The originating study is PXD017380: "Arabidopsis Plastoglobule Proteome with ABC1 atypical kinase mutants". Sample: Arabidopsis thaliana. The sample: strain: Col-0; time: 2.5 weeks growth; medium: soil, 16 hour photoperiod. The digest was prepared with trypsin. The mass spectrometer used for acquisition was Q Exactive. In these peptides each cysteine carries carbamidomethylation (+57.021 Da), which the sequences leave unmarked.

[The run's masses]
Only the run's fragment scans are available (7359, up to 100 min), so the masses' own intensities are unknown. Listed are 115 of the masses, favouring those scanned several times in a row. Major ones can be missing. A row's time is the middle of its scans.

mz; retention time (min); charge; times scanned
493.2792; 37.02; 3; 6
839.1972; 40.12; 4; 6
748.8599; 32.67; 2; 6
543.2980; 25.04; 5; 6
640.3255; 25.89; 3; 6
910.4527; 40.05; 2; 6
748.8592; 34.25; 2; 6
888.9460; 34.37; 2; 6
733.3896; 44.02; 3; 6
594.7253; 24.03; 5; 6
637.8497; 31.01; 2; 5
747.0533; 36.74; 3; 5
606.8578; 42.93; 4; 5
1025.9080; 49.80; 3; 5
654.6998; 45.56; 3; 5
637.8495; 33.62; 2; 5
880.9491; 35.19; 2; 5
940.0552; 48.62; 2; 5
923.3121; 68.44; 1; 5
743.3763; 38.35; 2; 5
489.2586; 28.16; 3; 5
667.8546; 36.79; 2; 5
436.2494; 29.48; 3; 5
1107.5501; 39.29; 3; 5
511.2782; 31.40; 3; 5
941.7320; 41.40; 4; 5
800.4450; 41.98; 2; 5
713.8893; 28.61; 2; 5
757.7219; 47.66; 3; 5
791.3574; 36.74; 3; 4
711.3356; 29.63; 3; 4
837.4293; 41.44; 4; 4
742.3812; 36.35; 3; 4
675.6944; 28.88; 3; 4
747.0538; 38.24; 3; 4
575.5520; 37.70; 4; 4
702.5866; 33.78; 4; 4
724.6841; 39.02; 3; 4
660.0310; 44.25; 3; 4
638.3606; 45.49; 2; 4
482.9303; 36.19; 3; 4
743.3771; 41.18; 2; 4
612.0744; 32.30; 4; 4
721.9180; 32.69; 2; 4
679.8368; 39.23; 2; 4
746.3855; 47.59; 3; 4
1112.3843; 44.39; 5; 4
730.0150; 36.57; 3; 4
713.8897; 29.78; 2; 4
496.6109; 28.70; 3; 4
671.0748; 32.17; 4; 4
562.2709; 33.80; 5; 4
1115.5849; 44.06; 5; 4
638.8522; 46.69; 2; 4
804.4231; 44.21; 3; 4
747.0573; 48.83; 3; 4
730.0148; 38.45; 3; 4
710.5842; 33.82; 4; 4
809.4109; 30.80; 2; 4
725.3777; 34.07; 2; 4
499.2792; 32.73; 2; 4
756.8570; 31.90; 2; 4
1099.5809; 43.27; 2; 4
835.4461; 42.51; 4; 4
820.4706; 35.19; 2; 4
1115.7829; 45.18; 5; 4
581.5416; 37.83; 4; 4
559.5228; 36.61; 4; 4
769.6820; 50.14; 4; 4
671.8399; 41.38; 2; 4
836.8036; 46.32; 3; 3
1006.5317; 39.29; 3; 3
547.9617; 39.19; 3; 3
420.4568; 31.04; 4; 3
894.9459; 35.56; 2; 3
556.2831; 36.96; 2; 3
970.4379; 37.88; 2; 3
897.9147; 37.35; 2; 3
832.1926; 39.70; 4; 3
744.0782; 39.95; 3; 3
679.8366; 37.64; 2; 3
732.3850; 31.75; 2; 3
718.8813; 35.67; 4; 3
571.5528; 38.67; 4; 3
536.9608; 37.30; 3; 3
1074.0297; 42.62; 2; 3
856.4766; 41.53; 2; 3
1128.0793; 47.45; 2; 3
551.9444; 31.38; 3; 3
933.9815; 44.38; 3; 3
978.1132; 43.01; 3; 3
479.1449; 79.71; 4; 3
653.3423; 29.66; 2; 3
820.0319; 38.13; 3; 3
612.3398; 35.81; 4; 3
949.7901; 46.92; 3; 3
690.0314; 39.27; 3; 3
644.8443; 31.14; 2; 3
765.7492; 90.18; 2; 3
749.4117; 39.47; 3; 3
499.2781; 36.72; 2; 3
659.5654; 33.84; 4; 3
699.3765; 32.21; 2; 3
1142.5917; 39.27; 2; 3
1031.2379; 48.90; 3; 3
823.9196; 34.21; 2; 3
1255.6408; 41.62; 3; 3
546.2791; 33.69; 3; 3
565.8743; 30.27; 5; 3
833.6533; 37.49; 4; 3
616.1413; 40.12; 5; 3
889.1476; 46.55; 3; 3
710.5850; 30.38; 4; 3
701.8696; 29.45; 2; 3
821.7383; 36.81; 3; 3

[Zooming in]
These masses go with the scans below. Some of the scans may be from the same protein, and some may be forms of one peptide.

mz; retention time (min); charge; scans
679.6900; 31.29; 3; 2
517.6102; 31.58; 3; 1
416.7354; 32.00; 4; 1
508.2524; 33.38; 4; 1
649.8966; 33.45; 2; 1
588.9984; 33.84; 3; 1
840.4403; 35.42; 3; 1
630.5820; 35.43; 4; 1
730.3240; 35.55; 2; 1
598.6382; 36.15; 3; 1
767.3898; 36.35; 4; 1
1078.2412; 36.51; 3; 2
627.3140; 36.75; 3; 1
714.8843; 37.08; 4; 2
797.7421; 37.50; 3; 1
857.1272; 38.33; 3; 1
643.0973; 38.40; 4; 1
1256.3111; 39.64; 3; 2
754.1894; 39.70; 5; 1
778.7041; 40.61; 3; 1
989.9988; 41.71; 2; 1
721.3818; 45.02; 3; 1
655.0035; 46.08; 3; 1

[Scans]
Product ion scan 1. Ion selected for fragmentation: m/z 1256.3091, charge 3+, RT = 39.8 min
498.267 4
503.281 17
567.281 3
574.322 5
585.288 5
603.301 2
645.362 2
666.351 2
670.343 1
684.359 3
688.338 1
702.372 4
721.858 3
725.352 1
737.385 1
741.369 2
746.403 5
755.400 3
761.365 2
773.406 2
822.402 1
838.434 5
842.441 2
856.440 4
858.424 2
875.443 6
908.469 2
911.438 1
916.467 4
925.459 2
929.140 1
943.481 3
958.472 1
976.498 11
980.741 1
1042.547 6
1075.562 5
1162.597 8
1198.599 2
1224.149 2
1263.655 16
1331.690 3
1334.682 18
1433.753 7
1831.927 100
Marked peaks: [(503.28, "y5"), (574.32, "y6 +A"), (645.36, "y7 +A"), (746.40, "y8 +T"), (875.44, "y9 +E"), (976.50, "y10 +T"), (1075.56, "y11 +V"), (1162.60, "y12 +S"), (1263.66, "y13 +T"), (1334.68, "y14 +A"), (1433.75, "y15 +V"), (1831.93, "y19"), (916.47, "y19++"), (603.30, "b6"), (702.37, "b7 +V"), (773.41, "b8 +A"), (858.42, "y9-NH3"), (958.47, "y10-H2O"), (585.29, "b6-H2O"), (684.36, "b7-H2O"), (755.40, "b8-H2O"), (856.44, "b9-H2O"), (943.48, "b10-H2O"), (1042.55, "b11-H2O")]
Possible sequences:
1. TVTETAVATSVTETSVATSVPETAVATSVTETAAPATSK [fairly confident]

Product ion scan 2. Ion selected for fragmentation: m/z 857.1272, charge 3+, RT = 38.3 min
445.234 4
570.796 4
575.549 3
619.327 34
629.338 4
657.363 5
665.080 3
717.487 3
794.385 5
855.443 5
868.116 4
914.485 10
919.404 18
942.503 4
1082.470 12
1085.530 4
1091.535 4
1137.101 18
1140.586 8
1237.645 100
Marked peaks: [(657.36, "y7"), (855.44, "y9 +PT"), (942.50, "y10 +S"), (1140.59, "y12 +PT"), (570.80, "y12++"), (1237.65, "y13 +P"), (619.33, "y13++"), (914.49, "y18++"), (629.34, "b6"), (1091.54, "b10")]
Possible sequences:
1. PLSPYAIYADLKPPTSPTPASTGPK [fairly confident]

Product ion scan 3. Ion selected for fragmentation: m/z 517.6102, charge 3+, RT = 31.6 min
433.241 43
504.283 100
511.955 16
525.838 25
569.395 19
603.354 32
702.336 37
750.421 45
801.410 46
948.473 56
Marked peaks: [(433.24, "y5"), (504.28, "y6 +A"), (603.35, "y7 +V"), (750.42, "y8 +F"), (702.34, "b6"), (801.41, "b7 +V"), (948.47, "b8 +F")]
Possible sequences:
1. SKEEDLVFVAGATGK [fairly confident]

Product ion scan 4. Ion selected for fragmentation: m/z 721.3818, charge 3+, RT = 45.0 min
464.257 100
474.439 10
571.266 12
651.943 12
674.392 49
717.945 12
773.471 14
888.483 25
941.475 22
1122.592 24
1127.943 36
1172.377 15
Marked peaks: [(464.26, "y4"), (674.39, "y6 +PI"), (773.47, "y7 +V"), (888.48, "y8 +D"), (1122.59, "y10 +AY"), (941.48, "b9")]
Possible sequences:
1. WIGGEDIVAVAYDVPIPGYK [fairly confident]

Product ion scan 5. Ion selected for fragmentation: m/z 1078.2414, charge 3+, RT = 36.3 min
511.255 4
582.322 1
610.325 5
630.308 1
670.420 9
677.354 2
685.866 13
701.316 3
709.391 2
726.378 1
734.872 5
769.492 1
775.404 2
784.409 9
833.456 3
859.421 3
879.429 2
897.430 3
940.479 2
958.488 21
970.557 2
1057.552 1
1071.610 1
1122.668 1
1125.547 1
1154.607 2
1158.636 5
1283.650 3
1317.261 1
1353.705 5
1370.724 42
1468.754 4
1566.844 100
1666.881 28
Marked peaks: [(670.42, "y6"), (769.49, "y7 +V"), (970.56, "y9 +SN"), (1071.61, "y10 +T"), (1158.64, "y11 +S"), (1370.72, "y13 +PD"), (685.87, "y13++"), (1566.84, "y15 +PV"), (833.46, "y16++ +V"), (630.31, "b6"), (859.42, "b8 +TQ"), (958.49, "b9 +V"), (1154.61, "b11 +PV"), (1283.65, "b12 +E"), (1468.75, "b14 +AN"), (734.87, "b14++"), (784.41, "b15++ +V"), (1666.88, "b16 +V"), (1353.71, "y13-NH3"), (677.35, "y13-NH3++"), (726.38, "y14-H2O++"), (940.48, "b9-H2O"), (775.40, "b15-H2O++"), (511.26, "internal PVEAN"), (610.33, "internal PVEANV")]
Possible sequences:
1. SKEVDATQVPVEANVVPVPDSTSNVPVVEVK [fairly confident]

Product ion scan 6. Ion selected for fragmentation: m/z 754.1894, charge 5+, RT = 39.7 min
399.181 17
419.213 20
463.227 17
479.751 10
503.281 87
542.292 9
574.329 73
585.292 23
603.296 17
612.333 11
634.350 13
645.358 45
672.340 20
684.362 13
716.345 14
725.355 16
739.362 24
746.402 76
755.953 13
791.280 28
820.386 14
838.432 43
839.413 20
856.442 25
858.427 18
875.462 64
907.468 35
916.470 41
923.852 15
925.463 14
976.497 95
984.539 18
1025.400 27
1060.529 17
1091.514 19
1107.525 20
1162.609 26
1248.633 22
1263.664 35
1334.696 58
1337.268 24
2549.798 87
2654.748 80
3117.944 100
The same neutral mass as scan 1, in a different charge state and at about the same time. Recurring here: scan 1's y7, y8, y9, y10, y12, y13, y14 and y19++.
Marked peaks: [(503.28, "y5"), (574.33, "y6 +A"), (645.36, "y7 +A"), (746.40, "y8 +T"), (875.46, "y9 +E"), (976.50, "y10 +T"), (1162.61, "y12 +SV"), (1263.66, "y13 +T"), (1334.70, "y14 +A"), (916.47, "y19++"), (603.30, "b6"), (858.43, "y9-NH3"), (479.75, "y10-H2O++"), (907.47, "y19-H2O++"), (585.29, "b6-H2O"), (684.36, "b7-H2O"), (856.44, "b9-H2O")]
Possible sequences:
1. TVTETAVATSVTETSVATSVPETAVATSVTETAAPATSK [fairly confident]

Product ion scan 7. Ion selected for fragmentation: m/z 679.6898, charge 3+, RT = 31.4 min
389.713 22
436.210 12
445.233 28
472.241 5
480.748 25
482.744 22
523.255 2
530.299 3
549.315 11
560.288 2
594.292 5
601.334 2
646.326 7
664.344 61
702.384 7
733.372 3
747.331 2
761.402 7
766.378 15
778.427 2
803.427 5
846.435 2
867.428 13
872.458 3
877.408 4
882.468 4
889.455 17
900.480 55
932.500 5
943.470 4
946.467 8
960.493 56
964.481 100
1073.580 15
Marked peaks: [(523.26, "y5"), (594.29, "y6 +A"), (766.38, "y8 +TA"), (867.43, "y9 +T"), (964.48, "y10 +P"), (482.74, "y10++"), (549.32, "b5"), (664.34, "b6 +D"), (761.40, "b7 +P"), (889.46, "b8 +Q"), (445.23, "b8++"), (960.49, "b9 +A"), (480.75, "b9++"), (1073.58, "b10 +I"), (530.30, "y6-CH4SO"), (601.33, "y7-CH4SO"), (702.38, "y8-CH4SO"), (803.43, "y9-CH4SO"), (900.48, "y10-CH4SO"), (946.47, "y10-H2O"), (646.33, "b6-H2O"), (943.47, "b9-NH3"), (472.24, "b9-NH3++"), (932.50, "a9")]
Possible sequences:
1. NIHALDPQAIPTTAAM[Oxidation]ASAK [confident]

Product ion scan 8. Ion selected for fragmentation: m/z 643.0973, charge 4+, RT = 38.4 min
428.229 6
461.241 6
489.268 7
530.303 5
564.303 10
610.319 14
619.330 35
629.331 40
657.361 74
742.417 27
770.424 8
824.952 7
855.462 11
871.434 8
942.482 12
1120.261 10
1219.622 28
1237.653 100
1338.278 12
The same neutral mass as scan 2, at another charge and at about the same time. Shared peaks include scan 2's b6, y7, y9, y10, y13 and y13++.
Marked peaks: [(489.27, "y5"), (657.36, "y7 +PA"), (855.46, "y9 +PT"), (428.23, "y9++"), (942.48, "y10 +S"), (1237.65, "y13 +PPT"), (619.33, "y13++"), (629.33, "b6"), (742.42, "b7 +I"), (1219.62, "y13-H2O"), (610.32, "y13-H2O++"), (461.24, "internal LSPY")]
Possible sequences:
1. PLSPYAIYADLKPPTSPTPASTGPK [fairly confident]

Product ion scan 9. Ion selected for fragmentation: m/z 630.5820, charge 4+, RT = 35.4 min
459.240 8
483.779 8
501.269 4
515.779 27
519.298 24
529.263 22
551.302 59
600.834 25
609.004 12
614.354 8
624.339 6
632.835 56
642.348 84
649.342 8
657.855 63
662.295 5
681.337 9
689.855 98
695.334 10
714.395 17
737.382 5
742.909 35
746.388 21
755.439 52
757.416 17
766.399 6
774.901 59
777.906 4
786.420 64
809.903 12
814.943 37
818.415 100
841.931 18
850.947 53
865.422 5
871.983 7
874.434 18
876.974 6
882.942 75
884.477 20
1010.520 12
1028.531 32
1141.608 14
Marked peaks: [(662.30, "y6"), (459.24, "y8++ +VR"), (515.78, "y9++ +I"), (551.30, "y10++ +A"), (632.84, "y11++ +Y"), (689.86, "y12++ +N"), (746.39, "y13++ +L"), (774.90, "y14++ +G"), (818.42, "y15++ +S"), (882.94, "y16++ +E"), (529.26, "b5"), (642.35, "b6 +L"), (755.44, "b7 +I"), (884.48, "b8 +E"), (1028.53, "b10 +SG"), (1141.61, "b11 +L"), (483.78, "y9-CH4SO++"), (519.30, "y10-CH4SO++"), (600.83, "y11-CH4SO++"), (657.86, "y12-CH4SO++"), (681.34, "y12-NH3++"), (714.40, "y13-CH4SO++"), (737.38, "y13-H2O++"), (742.91, "y14-CH4SO++"), (766.40, "y14-NH3++"), (786.42, "y15-CH4SO++"), (809.90, "y15-NH3++"), (850.95, "y16-CH4SO++"), (874.43, "y16-NH3++"), (624.34, "b6-H2O"), (1010.52, "b10-H2O"), (501.27, "a5"), (614.35, "a6")]
Possible sequences:
1. KAEEALIESGLNYAIVRPGGM[Oxidation]ER [tentative]
2. KAEEALIESGLNYAIVRP[Oxidation]GGMER [tentative]
The doubt is over which residue is modified.

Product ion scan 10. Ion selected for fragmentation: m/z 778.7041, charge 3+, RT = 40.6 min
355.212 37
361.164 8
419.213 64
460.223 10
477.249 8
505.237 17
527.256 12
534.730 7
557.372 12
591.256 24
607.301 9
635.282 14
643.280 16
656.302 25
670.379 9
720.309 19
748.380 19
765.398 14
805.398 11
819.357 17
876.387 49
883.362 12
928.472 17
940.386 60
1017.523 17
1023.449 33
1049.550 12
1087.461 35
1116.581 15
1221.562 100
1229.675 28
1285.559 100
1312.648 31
Marked peaks: [(419.21, "y3 +PM[Oxidation]R"), (591.26, "y5 +GD"), (720.31, "y6 +E"), (883.36, "y7 +Y"), (940.39, "y8 +G"), (1087.46, "y9 +F"), (1285.56, "y11 +PT"), (643.28, "y11++"), (505.24, "b5"), (765.40, "b7 +FI"), (1049.55, "b10 +GVQ"), (355.21, "y3-CH4SO"), (656.30, "y6-CH4SO"), (876.39, "y8-CH4SO"), (1221.56, "y11-CH4SO"), (635.28, "b6-NH3"), (748.38, "b7-NH3"), (805.40, "b8-NH3"), (477.25, "a5")]
Possible sequences:
1. AYGNVFIGVQPTFGYEGDPM[Oxidation]R [fairly confident]

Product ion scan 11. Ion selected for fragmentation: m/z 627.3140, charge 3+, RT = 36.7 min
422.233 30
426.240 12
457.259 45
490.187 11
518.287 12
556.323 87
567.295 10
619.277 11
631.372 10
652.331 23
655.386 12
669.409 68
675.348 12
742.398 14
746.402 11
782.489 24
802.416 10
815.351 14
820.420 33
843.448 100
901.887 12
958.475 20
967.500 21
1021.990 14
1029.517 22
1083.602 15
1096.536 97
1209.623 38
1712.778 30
Marked peaks: [(518.29, "y4"), (631.37, "y5 +L"), (746.40, "y6 +D"), (843.45, "y7 +P"), (422.23, "y7++"), (958.48, "y8 +D"), (1029.52, "y9 +A"), (675.35, "b6-H2O")]
Possible sequences:
1. TIVSEYGTADPDLLEEK [fairly confident]

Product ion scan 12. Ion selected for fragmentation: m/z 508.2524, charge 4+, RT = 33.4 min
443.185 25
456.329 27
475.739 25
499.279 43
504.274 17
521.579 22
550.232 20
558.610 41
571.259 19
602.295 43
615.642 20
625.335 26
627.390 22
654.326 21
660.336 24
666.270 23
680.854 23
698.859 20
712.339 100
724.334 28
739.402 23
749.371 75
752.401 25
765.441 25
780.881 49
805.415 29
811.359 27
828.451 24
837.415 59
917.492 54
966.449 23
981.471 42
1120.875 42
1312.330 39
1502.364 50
Marked peaks: [(724.33, "y6"), (837.42, "y7 +L"), (981.47, "y9 +GS"), (712.34, "y13++"), (558.61, "y15+++ +LH"), (660.34, "y6-CH4SO")]
Possible sequences:
1. ADAVLHFGTHGSLEFM[Oxidation]PGK [fairly confident]

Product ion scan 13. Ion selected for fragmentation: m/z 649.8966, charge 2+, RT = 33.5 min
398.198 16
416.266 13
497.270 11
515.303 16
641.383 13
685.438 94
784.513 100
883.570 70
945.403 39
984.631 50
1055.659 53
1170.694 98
Marked peaks: [(416.27, "y3 +LQR"), (685.44, "y6 +GLV"), (784.51, "y7 +V"), (883.57, "y8 +V"), (984.63, "y9 +T"), (1055.66, "y10 +A"), (1170.69, "y11 +D"), (497.27, "b5-H2O"), (641.38, "precursor-NH3++")]
Possible sequences:
1. KDATVVGLVLQR [confident]

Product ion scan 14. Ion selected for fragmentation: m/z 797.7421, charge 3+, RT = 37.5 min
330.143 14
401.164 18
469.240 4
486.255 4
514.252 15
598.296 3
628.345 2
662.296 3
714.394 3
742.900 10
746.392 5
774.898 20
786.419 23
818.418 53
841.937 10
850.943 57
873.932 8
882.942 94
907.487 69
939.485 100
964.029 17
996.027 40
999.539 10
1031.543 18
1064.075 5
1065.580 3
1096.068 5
Marked peaks: [(662.30, "y6"), (746.39, "y13++"), (774.90, "y14++ +G"), (818.42, "y15++ +S"), (882.94, "y16++ +E"), (939.49, "y17++ +I"), (996.03, "y18++ +L"), (1031.54, "y19++ +A"), (1096.07, "y20++ +E"), (401.16, "b4"), (514.25, "b5 +L"), (873.93, "y16-H2O++"), (486.26, "a5")]
Possible sequences:
1. AEEALIESGLNYAIVRP[Oxidation]GGMER [tentative]
2. AEEALIESGLNYAIVRPGGM[Oxidation]ER [doubtful]
The doubt is over which residue is modified.

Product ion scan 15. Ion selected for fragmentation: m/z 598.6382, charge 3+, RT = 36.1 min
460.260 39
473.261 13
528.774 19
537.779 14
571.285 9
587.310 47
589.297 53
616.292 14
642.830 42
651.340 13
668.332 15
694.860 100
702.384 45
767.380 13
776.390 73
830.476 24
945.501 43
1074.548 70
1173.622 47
Marked peaks: [(460.26, "y4"), (589.30, "y5 +E"), (702.38, "y6 +I"), (830.48, "y7 +K"), (945.50, "y8 +D"), (473.26, "y8++"), (1074.55, "y9 +E"), (537.78, "y9++"), (1173.62, "y10 +V"), (587.31, "y10++"), (651.34, "y11++ +Q"), (694.86, "y12++ +S"), (776.39, "y13++ +Y"), (571.29, "y5-H2O"), (528.77, "y9-H2O++"), (642.83, "y11-NH3++"), (767.38, "y13-H2O++")]
Possible sequences:
1. ELYSQVEDKIEGIDR [confident]

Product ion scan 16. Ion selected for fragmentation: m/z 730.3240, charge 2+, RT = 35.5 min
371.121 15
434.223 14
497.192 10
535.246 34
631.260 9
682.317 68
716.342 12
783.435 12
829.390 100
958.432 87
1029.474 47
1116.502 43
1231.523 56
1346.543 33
Marked peaks: [(535.25, "y5"), (682.32, "y6 +F"), (829.39, "y7 +F"), (958.43, "y8 +E"), (1029.47, "y9 +A"), (1116.50, "y10 +S"), (1231.52, "y11 +D"), (1346.54, "y12 +D"), (631.26, "b6")]
Possible sequences:
1. LDDSAEFFTSDGR [confident]

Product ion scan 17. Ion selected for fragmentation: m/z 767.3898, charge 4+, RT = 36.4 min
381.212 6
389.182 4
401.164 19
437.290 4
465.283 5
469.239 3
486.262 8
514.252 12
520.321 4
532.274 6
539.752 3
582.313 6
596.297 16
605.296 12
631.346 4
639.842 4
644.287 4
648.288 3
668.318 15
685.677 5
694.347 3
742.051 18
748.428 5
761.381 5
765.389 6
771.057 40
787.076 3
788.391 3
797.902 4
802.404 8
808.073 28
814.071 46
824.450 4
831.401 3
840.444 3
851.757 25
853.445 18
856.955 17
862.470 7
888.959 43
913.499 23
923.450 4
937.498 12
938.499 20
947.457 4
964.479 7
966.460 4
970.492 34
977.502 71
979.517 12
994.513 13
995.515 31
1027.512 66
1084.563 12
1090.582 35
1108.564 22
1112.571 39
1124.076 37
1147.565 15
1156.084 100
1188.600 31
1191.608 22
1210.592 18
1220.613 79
Marked peaks: [(381.21, "y3 +AYK"), (694.35, "y6 +PTD"), (853.45, "y15++"), (888.96, "y16++ +A"), (970.49, "y17++ +Y"), (1027.51, "y18++ +N"), (1112.57, "y20++ +GL"), (742.05, "y20+++"), (1156.08, "y21++ +S"), (771.06, "y21+++"), (1220.61, "y22++ +E"), (814.07, "y22+++"), (851.76, "y23+++ +I"), (401.16, "b4"), (514.25, "b5 +L"), (788.39, "y14-NH3++"), (1124.08, "y21-CH4SO++"), (1147.57, "y21-NH3++"), (1188.60, "y22-CH4SO++"), (995.52, "b10-H2O"), (856.96, "b16-NH3++"), (644.29, "internal PGGM[Oxidation]ER")]
Possible sequences:
1. AEEALIESGLNYAIVRPGGM[Oxidation]ERPTDAYK [fairly confident]

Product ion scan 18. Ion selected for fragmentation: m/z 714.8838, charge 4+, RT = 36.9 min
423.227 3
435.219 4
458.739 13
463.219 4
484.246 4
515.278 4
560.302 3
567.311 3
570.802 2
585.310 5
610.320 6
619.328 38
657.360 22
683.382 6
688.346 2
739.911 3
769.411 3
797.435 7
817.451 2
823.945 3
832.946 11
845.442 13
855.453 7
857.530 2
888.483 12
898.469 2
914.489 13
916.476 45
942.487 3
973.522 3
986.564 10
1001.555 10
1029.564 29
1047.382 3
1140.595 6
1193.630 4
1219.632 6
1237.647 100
Compared with scan 8, the neutral mass is about 287.15 Da heavier. Recurring here: scan 8's y7, y9, y10, y13 and y13++. Shifted by that mass: that scan's b6 to 916.48 (b8 here), b7 to 1029.56 (b9 here).
Marked peaks: [(560.30, "y6"), (657.36, "y7 +P"), (855.45, "y9 +PT"), (942.49, "y10 +S"), (1140.60, "y12 +PT"), (570.80, "y12++"), (1237.65, "y13 +P"), (619.33, "y13++"), (683.38, "y14++ +K"), (739.91, "y15++ +L"), (797.44, "y16++ +D"), (832.95, "y17++ +A"), (914.49, "y18++ +Y"), (585.31, "b5"), (845.44, "b7 +PY"), (423.23, "b7++"), (916.48, "b8 +A"), (458.74, "b8++"), (1029.56, "b9 +I"), (515.28, "b9++"), (1219.63, "y13-H2O"), (610.32, "y13-H2O++"), (823.95, "y17-H2O++"), (567.31, "b5-H2O"), (898.47, "b8-H2O"), (888.48, "a8"), (463.22, "internal IYAD"), (484.25, "internal PTSPT")]
Possible sequences:
1. MRPLSPYAIYADLKPPTSPTPASTGPK [confident]

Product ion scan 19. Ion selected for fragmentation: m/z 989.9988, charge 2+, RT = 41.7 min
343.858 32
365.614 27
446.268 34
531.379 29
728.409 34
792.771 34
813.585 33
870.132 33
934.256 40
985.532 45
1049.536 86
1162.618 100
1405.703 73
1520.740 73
Marked peaks: [(446.27, "y4"), (1049.54, "y10"), (1162.62, "y11 +L"), (1405.70, "y13 +NE"), (1520.74, "y14 +D"), (985.53, "y10-CH4SO")]
Possible sequences:
1. LVVM[Oxidation]DNELGSLM[Oxidation]QALEGK [fairly confident]

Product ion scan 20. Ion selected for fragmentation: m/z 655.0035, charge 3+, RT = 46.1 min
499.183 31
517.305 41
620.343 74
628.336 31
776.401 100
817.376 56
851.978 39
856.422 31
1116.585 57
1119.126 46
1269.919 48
Marked peaks: [(517.31, "y5"), (776.40, "y7 +MQ"), (817.38, "b7"), (628.34, "y6-NH3")]
Possible sequences:
1. LVVM[Oxidation]DNELGSLMQALEGK [tentative]

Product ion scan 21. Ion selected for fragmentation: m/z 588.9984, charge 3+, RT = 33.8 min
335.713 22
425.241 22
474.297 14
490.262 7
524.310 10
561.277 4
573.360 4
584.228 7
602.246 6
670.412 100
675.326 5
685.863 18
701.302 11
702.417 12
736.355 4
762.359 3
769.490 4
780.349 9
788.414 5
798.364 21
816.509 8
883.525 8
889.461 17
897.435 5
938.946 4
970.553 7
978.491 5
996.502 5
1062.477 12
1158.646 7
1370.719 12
Relative to scan 5, this peptide measures about 1467.73 Da lighter. Recurring here: that scan's y6, y7, y9, y11, y13 and y13++.
Marked peaks: [(474.30, "y4"), (573.36, "y5 +V"), (670.41, "y6 +P"), (335.71, "y6++"), (769.49, "y7 +V"), (883.53, "y8 +N"), (970.55, "y9 +S"), (1158.65, "y11 +ST"), (1370.72, "y13 +PD"), (685.86, "y13++"), (996.50, "b10"), (978.49, "b10-H2O"), (425.24, "internal PVVE"), (524.31, "internal PVVEV"), (602.25, "internal PDSTSN")]
Possible sequences:
1. VVPVPDSTSNVPVVEVK [confident]

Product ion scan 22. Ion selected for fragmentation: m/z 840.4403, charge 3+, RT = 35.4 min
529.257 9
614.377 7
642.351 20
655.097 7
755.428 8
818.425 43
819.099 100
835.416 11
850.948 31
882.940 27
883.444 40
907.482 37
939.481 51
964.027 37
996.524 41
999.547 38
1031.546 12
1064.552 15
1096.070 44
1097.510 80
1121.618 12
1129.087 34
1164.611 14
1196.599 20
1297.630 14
Marked peaks: [(818.43, "y15++"), (882.94, "y16++ +E"), (939.48, "y17++ +I"), (1031.55, "y19++ +AL"), (1096.07, "y20++ +E"), (529.26, "b5"), (642.35, "b6 +L"), (755.43, "b7 +I"), (883.44, "y16++ isotope")]
Possible sequences:
1. KAEEALIESGLNYAIVRP[Oxidation]GGMER [tentative]
2. KAEEALIESGLNYAIVRPGGM[Oxidation]ER [doubtful]
The doubt is over which residue is modified.

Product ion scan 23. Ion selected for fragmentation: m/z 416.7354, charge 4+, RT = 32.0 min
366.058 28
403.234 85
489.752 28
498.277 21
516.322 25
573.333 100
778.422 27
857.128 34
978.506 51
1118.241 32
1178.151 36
Marked peaks: [(403.23, "y3 +DIR"), (516.32, "y4 +I"), (573.33, "y5 +G"), (778.42, "b7"), (978.51, "b9 +EA"), (489.75, "b9++")]
Possible sequences:
1. KHALEQAEALGIDIR [fairly confident]

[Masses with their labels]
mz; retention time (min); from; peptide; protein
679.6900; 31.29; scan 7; NIHALDPQAIPTTAAM[Oxidation]ASAK; CHLH
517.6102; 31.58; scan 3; SKEEDLVFVAGATGK; TIC62
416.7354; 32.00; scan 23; KHALEQAEALGIDIR; CHLH
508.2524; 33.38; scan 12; ADAVLHFGTHGSLEFM[Oxidation]PGK; CHLH
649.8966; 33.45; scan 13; KDATVVGLVLQR; CHLH
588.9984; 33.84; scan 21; VVPVPDSTSNVPVVEVK; TIC62
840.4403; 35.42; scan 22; KAEEALIESGLNYAIVRP[Oxidation]GGMER (site uncertain); TIC62
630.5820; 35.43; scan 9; KAEEALIESGLNYAIVRPGGM[Oxidation]ER (site uncertain); TIC62
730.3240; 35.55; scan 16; LDDSAEFFTSDGR; SBE2.1
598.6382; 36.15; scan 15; ELYSQVEDKIEGIDR; CHLH
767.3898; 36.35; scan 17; AEEALIESGLNYAIVRPGGM[Oxidation]ERPTDAYK; TIC62
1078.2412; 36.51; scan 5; SKEVDATQVPVEANVVPVPDSTSNVPVVEVK; TIC62
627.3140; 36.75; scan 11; TIVSEYGTADPDLLEEK; PHS1
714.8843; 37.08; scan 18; MRPLSPYAIYADLKPPTSPTPASTGPK; TIC62
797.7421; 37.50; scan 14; AEEALIESGLNYAIVRP[Oxidation]GGMER (site uncertain); TIC62
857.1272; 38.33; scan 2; PLSPYAIYADLKPPTSPTPASTGPK; TIC62
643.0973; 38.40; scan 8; PLSPYAIYADLKPPTSPTPASTGPK; TIC62
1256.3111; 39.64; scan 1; TVTETAVATSVTETSVATSVPETAVATSVTETAAPATSK; TIC62
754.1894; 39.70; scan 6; TVTETAVATSVTETSVATSVPETAVATSVTETAAPATSK; TIC62
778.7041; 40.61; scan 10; AYGNVFIGVQPTFGYEGDPM[Oxidation]R; CHLH
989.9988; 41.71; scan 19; LVVM[Oxidation]DNELGSLM[Oxidation]QALEGK; CHLH
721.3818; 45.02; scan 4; WIGGEDIVAVAYDVPIPGYK; PHS1
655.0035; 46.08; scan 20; LVVM[Oxidation]DNELGSLMQALEGK (uncertain); CHLH, if the peptide is right

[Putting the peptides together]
- Scans 1, 2, 3, 5, 6, 8, 9, 14, 17, 18, 21 and 22: 9 peptides of Protein TIC 62, chloroplastic (TIC62, Q8H0U5). These scans cover residues 78-92, 236-264, 405-435 and 491-556 of its 641 residues.
- Scans 4 and 11: 2 peptides of Alpha-glucan phosphorylase 1 (PHS1, Q9LIB2). These scans cover residues 285-304 and 479-495 of its 962 residues.
- Scans 7, 10, 12, 13, 15, 19 and 23: 7 peptides of Magnesium-chelatase subunit ChlH, chloroplastic (CHLH, Q9FNB0). These scans cover residues 319-330, 613-633, 659-677, 948-965, 987-1006, 1122-1136 and 1367-1381 of its 1381 residues. Scan 20 may belong here too.